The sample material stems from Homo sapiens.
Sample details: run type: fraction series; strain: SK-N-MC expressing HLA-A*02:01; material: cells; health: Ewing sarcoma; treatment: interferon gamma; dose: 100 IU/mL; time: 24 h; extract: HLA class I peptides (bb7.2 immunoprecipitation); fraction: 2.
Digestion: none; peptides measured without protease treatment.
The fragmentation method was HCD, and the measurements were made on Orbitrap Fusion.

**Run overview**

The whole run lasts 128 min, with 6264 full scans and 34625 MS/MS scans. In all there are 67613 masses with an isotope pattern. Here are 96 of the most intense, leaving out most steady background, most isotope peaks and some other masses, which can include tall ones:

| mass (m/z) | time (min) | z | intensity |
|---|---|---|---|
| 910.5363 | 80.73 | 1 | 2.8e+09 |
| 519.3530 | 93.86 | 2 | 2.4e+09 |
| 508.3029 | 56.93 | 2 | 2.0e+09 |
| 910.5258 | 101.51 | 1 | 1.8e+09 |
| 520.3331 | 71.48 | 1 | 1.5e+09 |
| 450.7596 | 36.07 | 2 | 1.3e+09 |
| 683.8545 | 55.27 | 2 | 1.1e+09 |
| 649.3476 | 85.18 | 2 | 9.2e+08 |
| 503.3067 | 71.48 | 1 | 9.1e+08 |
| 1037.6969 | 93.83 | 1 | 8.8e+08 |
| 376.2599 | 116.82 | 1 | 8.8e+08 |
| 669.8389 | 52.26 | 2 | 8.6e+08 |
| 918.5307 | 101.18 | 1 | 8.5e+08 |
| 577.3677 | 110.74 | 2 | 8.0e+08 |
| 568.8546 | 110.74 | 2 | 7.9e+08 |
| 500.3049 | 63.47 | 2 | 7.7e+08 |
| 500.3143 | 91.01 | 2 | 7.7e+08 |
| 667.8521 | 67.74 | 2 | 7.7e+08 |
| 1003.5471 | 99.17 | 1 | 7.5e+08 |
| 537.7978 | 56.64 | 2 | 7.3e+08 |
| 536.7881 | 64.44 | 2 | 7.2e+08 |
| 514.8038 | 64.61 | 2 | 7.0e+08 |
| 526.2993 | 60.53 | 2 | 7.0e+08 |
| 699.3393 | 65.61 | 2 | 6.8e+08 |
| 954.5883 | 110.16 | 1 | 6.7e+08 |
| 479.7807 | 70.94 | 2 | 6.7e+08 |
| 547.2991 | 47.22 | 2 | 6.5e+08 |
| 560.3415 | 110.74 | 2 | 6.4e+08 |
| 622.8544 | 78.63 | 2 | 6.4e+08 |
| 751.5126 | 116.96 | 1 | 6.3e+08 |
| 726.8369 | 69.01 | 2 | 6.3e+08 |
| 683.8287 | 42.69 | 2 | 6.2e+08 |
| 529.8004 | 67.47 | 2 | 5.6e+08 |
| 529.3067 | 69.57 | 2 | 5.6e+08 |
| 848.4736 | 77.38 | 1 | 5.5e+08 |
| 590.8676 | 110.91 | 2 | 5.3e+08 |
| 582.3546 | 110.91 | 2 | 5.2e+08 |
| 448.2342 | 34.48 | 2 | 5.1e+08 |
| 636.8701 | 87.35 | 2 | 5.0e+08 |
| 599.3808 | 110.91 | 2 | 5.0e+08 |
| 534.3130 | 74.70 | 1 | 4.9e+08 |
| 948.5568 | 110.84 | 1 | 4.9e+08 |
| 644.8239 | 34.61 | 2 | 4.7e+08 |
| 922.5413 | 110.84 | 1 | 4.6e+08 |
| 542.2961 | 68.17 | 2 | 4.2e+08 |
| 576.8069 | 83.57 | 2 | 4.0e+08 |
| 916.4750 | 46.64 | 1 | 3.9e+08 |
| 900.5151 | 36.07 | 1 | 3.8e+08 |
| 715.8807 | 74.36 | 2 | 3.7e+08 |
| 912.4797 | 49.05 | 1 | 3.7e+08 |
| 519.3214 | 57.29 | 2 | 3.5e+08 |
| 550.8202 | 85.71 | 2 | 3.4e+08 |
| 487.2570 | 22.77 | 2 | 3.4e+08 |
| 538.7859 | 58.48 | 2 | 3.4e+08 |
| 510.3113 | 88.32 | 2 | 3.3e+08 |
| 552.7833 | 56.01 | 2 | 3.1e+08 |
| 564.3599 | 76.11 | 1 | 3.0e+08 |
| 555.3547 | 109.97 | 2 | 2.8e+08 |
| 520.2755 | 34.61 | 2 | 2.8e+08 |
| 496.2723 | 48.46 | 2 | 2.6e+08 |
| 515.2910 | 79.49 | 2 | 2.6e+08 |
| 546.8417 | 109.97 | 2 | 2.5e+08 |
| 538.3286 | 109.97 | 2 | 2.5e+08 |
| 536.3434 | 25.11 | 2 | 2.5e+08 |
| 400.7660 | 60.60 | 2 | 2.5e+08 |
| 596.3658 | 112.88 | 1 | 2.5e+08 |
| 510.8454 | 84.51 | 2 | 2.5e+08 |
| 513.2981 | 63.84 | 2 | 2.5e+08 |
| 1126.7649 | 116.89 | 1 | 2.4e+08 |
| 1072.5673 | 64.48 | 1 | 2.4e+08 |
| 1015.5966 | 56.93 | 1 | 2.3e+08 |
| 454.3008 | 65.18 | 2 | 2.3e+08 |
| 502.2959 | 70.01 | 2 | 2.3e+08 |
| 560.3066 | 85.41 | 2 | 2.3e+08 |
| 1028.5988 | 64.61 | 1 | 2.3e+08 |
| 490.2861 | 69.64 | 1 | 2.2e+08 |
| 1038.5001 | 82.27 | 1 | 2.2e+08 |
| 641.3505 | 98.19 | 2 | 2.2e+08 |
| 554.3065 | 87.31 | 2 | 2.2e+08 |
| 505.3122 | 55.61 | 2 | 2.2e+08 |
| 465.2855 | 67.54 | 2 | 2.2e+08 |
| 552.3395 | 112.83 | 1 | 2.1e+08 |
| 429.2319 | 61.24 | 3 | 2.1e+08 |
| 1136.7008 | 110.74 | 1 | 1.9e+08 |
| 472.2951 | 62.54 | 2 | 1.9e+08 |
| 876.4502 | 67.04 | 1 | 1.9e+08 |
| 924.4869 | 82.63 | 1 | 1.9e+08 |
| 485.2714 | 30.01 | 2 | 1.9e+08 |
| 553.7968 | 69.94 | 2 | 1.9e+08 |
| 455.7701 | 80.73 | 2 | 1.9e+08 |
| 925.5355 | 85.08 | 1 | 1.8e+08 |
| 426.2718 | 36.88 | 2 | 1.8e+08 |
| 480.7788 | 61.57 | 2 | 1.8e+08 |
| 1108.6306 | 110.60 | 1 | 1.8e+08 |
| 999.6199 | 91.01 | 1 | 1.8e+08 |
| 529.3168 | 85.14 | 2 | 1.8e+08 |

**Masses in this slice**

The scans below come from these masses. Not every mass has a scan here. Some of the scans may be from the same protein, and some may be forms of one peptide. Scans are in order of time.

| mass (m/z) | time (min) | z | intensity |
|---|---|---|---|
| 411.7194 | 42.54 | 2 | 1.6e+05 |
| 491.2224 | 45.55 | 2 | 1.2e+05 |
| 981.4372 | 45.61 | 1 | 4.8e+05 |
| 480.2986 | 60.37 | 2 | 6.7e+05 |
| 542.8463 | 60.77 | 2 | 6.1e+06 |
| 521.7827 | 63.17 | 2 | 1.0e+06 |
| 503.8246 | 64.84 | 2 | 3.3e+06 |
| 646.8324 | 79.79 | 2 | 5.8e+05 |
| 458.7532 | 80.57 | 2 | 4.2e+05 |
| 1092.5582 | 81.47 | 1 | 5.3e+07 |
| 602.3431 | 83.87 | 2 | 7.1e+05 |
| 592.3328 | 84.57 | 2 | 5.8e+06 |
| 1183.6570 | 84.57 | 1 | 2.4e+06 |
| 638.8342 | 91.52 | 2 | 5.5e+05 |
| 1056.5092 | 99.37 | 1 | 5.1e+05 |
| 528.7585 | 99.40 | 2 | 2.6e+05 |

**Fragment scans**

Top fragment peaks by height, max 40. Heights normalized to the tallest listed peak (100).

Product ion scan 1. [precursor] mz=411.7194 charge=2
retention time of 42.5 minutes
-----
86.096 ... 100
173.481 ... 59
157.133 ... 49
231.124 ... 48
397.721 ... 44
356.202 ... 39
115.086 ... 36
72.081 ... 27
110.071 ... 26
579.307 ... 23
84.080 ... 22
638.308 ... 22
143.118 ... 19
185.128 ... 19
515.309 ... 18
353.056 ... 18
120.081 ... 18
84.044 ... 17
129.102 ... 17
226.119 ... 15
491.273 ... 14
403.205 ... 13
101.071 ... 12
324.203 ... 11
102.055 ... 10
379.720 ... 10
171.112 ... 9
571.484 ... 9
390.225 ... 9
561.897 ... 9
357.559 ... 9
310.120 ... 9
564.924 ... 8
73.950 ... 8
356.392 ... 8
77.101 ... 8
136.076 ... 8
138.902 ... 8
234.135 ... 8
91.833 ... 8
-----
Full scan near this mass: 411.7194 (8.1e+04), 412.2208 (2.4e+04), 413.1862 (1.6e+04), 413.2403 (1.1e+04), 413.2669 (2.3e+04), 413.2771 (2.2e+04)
Candidates: none found

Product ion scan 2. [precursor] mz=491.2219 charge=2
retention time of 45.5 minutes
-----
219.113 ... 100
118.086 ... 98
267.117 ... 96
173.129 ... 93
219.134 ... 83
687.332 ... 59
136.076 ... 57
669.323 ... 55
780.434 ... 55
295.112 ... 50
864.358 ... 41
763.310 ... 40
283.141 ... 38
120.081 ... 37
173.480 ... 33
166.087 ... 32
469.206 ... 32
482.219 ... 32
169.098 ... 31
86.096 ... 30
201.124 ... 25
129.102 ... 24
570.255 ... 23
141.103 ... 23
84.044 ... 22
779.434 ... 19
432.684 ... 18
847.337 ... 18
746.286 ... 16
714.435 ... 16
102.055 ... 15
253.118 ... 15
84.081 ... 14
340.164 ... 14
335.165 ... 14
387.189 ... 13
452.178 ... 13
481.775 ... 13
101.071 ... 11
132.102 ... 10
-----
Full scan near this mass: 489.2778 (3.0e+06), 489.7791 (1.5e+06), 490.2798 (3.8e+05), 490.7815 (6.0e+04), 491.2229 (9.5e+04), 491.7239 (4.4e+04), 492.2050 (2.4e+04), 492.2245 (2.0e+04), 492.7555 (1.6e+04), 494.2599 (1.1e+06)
Candidates: {"YMPANGETV": "90%"}
From: Integrator complex subunit 11 (INTS11, Q5TA45)
Fragment annotation:
imm(E-H2O) 84.044
imm(E) 102.055
y1 118.086
imm(Y) 136.076
PA-CO internal 141.103
PA internal 169.098
y2-H2O 201.124
y2 219.134
a2 267.117
PAN internal 283.141
b2 295.112
PANG internal 340.164
y4-H2O 387.189
PANGE internal 469.206
p-H2O^2 482.219
PANGET internal 570.255
y7-H2O 669.323
y7 687.332
b7-NH3 746.286
b7 763.310
b8-NH3 847.337
b8 864.358

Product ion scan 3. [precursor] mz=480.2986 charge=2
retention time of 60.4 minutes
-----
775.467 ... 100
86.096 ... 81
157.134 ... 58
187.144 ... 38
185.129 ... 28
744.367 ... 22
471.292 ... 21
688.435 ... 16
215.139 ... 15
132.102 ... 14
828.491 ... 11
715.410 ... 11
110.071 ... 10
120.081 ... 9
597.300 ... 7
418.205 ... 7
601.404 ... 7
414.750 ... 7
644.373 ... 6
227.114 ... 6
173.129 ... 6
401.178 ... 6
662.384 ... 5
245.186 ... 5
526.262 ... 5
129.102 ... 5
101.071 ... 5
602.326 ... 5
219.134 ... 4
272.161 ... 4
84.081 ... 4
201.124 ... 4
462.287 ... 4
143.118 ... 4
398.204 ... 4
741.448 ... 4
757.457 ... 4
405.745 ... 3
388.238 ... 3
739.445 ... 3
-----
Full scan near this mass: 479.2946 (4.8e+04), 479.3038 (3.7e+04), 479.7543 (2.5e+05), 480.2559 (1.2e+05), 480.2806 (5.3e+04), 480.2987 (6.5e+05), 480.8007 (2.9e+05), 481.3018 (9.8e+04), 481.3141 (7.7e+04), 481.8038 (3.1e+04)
Candidates: {"ALSSSRILL": "99%"}
From: UDP-sugar transporter protein SLC35A5 (SLC35A5, Q9BS91)
Fragment annotation:
imm(L/I) 86.096
y1 132.102
a2 157.134
LS-CO internal 173.129
b2 185.129
LS internal 201.124
y2 245.186
b3 272.161
y7^2 388.238
b8-H2O^2 405.745
b8^2 414.750
SSSR internal 418.205
p-H2O^2 471.292
y5 601.404
b6 602.326
y6 688.435
b7 715.410
y7-H2O 757.457
y7 775.467
b8 828.491
Another precursor seems to contribute: TLFAGAHEL (2+, m/z 479.75): b2 215.139, y3 398.204, y5 526.262, y6 597.300, y7 744.367

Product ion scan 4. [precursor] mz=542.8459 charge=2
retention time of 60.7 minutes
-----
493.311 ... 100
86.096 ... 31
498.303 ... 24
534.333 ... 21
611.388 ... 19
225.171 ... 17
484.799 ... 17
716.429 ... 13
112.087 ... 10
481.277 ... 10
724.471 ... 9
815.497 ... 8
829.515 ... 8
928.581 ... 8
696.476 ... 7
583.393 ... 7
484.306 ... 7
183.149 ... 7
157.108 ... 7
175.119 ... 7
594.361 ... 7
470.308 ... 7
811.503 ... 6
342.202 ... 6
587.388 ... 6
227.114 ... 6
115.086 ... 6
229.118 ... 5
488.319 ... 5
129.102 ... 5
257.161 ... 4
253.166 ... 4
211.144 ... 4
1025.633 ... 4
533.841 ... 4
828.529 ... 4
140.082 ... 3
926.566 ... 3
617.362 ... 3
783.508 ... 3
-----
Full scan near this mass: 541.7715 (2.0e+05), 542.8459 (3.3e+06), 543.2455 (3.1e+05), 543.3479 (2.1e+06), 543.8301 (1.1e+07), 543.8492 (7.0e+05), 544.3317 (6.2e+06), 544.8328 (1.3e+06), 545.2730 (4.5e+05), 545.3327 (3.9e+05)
Candidates: {"RIVELISRV": "99%"}
From: TOM1-like protein 2 (TOM1L2, Q6ZVM7)
Fragment annotation:
imm(L/I) 86.096
imm(R-NH3) 112.087
VE internal 229.118
b2-NH3 253.166
y2-NH3 257.161
IVE internal 342.202
a4 470.308
b4-NH3 481.277
b8^2 484.306
b4 498.303
p-H2O^2 533.841
p-NH3^2 534.333
a5 583.393
y5 587.388
b5-NH3 594.361
b5 611.388
a6 696.476
y6 716.429
b6 724.471
a7 783.508
b7 811.503
y7 815.497
y8 928.581

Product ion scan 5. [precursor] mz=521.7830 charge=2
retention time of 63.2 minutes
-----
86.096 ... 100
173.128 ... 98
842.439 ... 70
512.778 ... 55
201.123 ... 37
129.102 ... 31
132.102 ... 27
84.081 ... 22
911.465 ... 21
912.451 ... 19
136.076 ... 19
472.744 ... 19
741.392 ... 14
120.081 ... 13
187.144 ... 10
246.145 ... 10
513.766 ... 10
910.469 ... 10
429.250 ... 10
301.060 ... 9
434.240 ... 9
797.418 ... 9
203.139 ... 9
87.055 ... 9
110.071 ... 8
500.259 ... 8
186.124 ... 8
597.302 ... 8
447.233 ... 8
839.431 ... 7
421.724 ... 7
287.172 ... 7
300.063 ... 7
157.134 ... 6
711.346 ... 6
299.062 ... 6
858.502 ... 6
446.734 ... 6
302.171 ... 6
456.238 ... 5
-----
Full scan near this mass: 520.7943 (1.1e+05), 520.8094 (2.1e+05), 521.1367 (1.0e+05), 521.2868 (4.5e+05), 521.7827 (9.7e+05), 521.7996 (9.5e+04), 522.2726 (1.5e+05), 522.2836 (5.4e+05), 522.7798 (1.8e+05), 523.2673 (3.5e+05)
Candidates: {"SLTGKFYNI": "99%"}
From: Target of Nesh-SH3 (ABI3BP, Q7Z7G0)
Fragment annotation:
imm(K-NH3) 84.081
imm(L/I) 86.096
imm(N) 87.055
imm(F) 120.081
y1 132.102
imm(Y) 136.076
a2 173.128
GK internal 186.124
b2 201.123
y2 246.145
TGK internal 287.172
b3 302.171
y7^2 421.724
TGKF internal 434.240
b8-H2O^2 447.233
b8^2 456.238
p-H2O^2 512.778
y6 741.392
b7 797.418
y7 842.439
b8 911.465

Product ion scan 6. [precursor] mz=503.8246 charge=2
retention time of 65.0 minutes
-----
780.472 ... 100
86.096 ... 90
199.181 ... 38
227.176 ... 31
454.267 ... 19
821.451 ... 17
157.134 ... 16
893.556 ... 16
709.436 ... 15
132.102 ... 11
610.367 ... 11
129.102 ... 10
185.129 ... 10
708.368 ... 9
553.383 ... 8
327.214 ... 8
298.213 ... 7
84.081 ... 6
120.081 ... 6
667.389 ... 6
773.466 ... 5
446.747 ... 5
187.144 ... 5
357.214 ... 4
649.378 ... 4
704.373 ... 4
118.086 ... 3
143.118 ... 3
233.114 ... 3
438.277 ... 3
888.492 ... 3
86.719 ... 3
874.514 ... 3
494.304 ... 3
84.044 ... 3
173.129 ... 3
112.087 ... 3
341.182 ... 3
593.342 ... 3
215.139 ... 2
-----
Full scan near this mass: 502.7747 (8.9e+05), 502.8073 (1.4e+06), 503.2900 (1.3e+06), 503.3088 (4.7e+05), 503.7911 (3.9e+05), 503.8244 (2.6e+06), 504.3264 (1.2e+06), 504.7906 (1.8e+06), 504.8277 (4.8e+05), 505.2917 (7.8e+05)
Candidates: {"ILAVRPPQI": "99%"}
From: Chromatin assembly factor 1 subunit A (CHAF1A, Q13111)
Fragment annotation:
imm(Q-NH3) 84.044
imm(L/I) 86.096
imm(R-NH3) 112.087
y1 132.102
LA-CO internal 157.134
LA internal 185.129
a2 199.181
b2 227.176
b3 298.213
AVR internal 327.214
y3 357.214
b8^2 438.277
y4 454.267
b5 553.383
y5-NH3 593.342
y5 610.367
y6 709.436
y7 780.472
y8 893.556

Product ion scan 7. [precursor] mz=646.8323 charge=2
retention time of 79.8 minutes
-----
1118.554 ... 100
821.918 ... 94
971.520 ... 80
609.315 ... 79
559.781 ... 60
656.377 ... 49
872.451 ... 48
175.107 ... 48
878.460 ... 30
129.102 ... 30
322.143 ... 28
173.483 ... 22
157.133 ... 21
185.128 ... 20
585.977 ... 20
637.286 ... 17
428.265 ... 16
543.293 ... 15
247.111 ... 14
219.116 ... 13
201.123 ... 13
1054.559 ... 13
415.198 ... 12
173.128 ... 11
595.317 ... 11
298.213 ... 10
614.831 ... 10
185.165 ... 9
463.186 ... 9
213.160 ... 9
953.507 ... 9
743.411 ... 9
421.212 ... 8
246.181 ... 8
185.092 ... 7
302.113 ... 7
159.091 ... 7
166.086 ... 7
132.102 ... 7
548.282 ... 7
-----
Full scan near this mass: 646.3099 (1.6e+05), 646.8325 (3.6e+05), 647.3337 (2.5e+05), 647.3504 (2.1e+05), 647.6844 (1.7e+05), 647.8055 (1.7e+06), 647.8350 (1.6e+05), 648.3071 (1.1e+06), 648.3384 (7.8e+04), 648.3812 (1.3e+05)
Candidates: {"KLWDISEVM[Oxidation]VG": "99%"}
From: Retinol dehydrogenase 14 (RDH14, Q9HBH5)
Fragment annotation:
imm(W) 159.091
IS-CO internal 173.128
y2 175.107
IS internal 201.123
VM[Oxidation]-CO internal 219.116
VM[Oxidation] internal 247.111
WD internal 302.113
y3 322.143
LWD internal 415.198
y4 421.212
b3 428.265
SEVM[Oxidation] internal 463.186
b4 543.293
b9^2 559.781
b10^2 609.315
p-CH4SO^2 614.831
y6 637.286
b5 656.377
b6 743.411
b7 872.451
b8-H2O 953.507
b8 971.520
b9-CH4SO 1054.559
b9 1118.554

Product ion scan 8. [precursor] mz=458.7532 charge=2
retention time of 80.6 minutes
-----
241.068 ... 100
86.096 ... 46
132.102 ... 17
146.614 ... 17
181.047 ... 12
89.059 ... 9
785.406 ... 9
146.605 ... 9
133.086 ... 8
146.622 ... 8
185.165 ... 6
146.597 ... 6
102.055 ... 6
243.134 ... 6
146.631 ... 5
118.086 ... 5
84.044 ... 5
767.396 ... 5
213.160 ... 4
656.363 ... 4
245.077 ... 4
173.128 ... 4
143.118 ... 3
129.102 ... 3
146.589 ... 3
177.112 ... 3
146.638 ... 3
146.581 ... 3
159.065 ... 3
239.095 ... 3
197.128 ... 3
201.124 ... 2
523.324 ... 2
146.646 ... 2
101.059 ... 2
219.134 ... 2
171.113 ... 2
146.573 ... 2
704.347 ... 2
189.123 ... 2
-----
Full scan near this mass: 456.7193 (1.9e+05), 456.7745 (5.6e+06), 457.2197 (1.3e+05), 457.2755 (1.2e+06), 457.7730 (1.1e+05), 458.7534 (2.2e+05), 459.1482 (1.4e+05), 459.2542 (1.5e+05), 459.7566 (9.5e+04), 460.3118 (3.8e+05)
Candidates: {"VLGTGLDEL": "65%", "VINLTDEI": "25%"}
From: GPN-loop GTPase 1 (GPN1, Q9HCN4), if the peptide is right
Fragment annotation for the first candidate:
imm(E-H2O) 84.044
imm(L/I) 86.096
imm(E) 102.055
y1 132.102
a2 185.165
b2 213.160
y2-H2O 243.134
b6-H2O 523.324
b7 656.363
y7 704.347
b8-H2O 767.396
b8 785.406

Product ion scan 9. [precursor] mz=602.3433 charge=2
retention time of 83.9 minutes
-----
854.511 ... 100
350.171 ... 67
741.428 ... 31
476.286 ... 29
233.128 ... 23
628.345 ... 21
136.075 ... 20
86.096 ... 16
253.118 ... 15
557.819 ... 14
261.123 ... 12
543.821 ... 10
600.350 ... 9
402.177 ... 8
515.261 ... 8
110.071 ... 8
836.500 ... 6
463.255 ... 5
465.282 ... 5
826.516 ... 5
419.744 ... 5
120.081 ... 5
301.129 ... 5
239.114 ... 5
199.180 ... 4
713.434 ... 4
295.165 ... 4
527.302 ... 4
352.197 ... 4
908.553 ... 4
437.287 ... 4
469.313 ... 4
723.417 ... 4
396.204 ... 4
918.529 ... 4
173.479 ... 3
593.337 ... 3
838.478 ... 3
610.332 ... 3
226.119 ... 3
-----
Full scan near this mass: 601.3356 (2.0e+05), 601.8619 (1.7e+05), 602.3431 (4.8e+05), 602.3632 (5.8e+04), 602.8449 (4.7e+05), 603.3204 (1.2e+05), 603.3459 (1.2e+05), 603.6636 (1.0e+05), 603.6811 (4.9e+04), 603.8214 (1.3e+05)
Candidates: {"LLTHYLLPYA": "99%"}
From: Dephospho-CoA kinase domain-containing protein (DCAKD, Q8WVC6)
Fragment annotation:
imm(L/I) 86.096
imm(H) 110.071
imm(Y) 136.075
a2 199.180
PY-CO internal 233.128
TH internal 239.114
y2 253.118
PY internal 261.123
HY internal 301.129
y3 350.171
LTH internal 352.197
THY internal 402.177
a4 437.287
y4 463.255
b4 465.282
b8^2 476.286
LTHY internal 515.261
b9^2 557.819
p-H2O^2 593.337
a5 600.350
b5-H2O 610.332
b5 628.345
a6 713.434
b6-H2O 723.417
b6 741.428
a7 826.516
b7-H2O 836.500
b7 854.511

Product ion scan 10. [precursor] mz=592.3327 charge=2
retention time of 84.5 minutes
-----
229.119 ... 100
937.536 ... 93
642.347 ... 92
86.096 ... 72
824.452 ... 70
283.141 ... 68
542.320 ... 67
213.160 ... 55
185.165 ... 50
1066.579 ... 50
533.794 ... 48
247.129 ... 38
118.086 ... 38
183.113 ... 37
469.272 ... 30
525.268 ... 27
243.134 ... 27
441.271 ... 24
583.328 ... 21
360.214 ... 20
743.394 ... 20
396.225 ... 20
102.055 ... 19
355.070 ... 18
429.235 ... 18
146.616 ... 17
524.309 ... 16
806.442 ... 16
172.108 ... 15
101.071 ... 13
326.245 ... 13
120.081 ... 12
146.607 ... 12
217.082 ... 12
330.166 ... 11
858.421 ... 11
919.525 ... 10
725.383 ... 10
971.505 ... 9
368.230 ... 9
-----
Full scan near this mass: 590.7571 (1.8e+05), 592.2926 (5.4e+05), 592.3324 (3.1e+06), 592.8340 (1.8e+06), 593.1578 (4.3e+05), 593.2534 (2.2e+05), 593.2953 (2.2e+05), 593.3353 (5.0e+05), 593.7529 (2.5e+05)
Candidates: {"VLIDTPGQIEV": "99%"}
From: GPN-loop GTPase 1 (GPN1, Q9HCN4)
Fragment annotation:
imm(L/I) 86.096
imm(Q) 101.071
imm(E) 102.055
y1 118.086
a2 185.165
b2 213.160
DT internal 217.082
y2-H2O 229.119
IE internal 243.134
y2 247.129
PGQ internal 283.141
b3 326.245
IDT internal 330.166
y3 360.214
PGQI internal 396.225
b4 441.271
b5-H2O 524.309
PGQIE internal 525.268
b5 542.320
p-H2O^2 583.328
y6 642.347
y7-H2O 725.383
y7 743.394
b8-H2O 806.442
b8 824.452
y8 858.421
b9-H2O 919.525
b9 937.536
y9 971.505
b10 1066.579

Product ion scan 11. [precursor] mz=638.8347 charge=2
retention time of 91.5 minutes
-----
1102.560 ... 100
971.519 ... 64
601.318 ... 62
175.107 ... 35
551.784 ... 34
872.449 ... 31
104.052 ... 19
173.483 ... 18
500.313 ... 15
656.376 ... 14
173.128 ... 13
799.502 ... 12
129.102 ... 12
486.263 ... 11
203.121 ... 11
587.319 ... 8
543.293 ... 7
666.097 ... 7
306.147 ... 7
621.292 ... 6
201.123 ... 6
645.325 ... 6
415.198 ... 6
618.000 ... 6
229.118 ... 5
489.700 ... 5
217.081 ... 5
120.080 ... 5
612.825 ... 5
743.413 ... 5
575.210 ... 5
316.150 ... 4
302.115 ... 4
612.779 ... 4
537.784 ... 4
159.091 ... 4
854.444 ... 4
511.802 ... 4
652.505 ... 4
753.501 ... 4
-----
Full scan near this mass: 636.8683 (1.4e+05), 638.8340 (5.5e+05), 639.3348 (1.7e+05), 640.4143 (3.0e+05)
Compared with scan 7, the neutral mass is about 16.00 Da lighter. The peaks in common include that scan's b4, b5, b6, b7, b8 and y2. Moved by the same mass, divided by the ion's charge: scan 7's b9 to 1102.560, b9^2 to 551.784, b10^2 to 601.318, y3 to 306.147, y6 to 621.292.
Candidates: {"KLWDISEVMVG": "99%"}
From: Retinol dehydrogenase 14 (RDH14, Q9HBH5)
Fragment annotation:
imm(M) 104.052
imm(W) 159.091
IS-CO internal 173.128
y2 175.107
IS internal 201.123
SE internal 217.081
DI internal 229.118
WD internal 302.115
y3 306.147
DIS internal 316.150
LWD internal 415.198
b8^2 486.263
b4 543.293
b9^2 551.784
b10^2 601.318
y6 621.292
b5 656.376
b6 743.413
b7-H2O 854.444
b7 872.449
b8 971.519
b9 1102.560

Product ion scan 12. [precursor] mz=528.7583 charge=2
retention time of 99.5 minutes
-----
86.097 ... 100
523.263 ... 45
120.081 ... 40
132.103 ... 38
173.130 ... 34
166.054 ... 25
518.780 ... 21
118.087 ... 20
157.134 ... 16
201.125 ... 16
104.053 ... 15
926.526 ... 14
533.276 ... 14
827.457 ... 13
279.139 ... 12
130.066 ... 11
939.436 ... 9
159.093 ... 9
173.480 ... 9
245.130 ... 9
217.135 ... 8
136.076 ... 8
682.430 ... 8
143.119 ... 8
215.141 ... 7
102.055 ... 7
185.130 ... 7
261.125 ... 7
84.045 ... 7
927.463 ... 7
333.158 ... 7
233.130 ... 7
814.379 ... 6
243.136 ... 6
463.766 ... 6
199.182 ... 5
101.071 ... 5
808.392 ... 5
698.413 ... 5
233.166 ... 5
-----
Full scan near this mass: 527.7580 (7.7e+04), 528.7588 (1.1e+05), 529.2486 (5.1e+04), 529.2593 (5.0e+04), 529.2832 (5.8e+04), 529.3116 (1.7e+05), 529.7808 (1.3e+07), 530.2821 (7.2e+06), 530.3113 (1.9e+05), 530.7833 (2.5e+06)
Candidates: {"ALPYFSEMV": "85%", "none of these": "15%"}
From: Integrator complex subunit 11 (INTS11, Q5TA45)
Fragment annotation:
imm(E-H2O) 84.045
imm(L/I) 86.097
imm(E) 102.055
imm(M) 104.053
y1 118.087
imm(F) 120.081
imm(Y) 136.076
a2 157.134
b2 185.130
b7 808.392
b8 939.436

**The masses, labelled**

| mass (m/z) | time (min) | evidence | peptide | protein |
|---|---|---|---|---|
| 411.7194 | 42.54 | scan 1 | unassigned | - |
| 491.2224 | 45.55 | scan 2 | YMPANGETV | INTS11 |
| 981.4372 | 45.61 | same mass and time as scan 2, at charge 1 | YMPANGETV | INTS11 |
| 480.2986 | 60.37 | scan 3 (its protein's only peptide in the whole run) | ALSSSRILL | SLC35A5 (rests on one peptide) |
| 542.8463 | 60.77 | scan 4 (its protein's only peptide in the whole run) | RIVELISRV | TOM1L2 (rests on one peptide) |
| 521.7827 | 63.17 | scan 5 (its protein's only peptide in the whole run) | SLTGKFYNI | ABI3BP (rests on one peptide) |
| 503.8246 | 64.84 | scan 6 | ILAVRPPQI | CHAF1A |
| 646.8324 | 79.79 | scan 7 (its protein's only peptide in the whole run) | KLWDISEVM[Oxidation]VG | RDH14 (rests on one peptide) |
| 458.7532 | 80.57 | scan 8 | VLGTGLDEL (uncertain) | GPN1, if the peptide is right |
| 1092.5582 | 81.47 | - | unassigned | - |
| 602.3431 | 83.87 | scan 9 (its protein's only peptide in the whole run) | LLTHYLLPYA | DCAKD (rests on one peptide) |
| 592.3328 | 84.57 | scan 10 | VLIDTPGQIEV | GPN1 |
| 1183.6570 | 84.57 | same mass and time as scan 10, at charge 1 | VLIDTPGQIEV | GPN1 |
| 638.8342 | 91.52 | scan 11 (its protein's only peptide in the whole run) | KLWDISEVMVG | RDH14 (rests on one peptide) |
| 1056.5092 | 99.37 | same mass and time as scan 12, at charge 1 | ALPYFSEMV | INTS11 |
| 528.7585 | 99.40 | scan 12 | ALPYFSEMV | INTS11 |

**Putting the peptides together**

- Scans 2 and 12: 2 peptides of Integrator complex subunit 11 (INTS11, Q5TA45). These scans cover residues 76-84 and 436-444 of its 600 residues.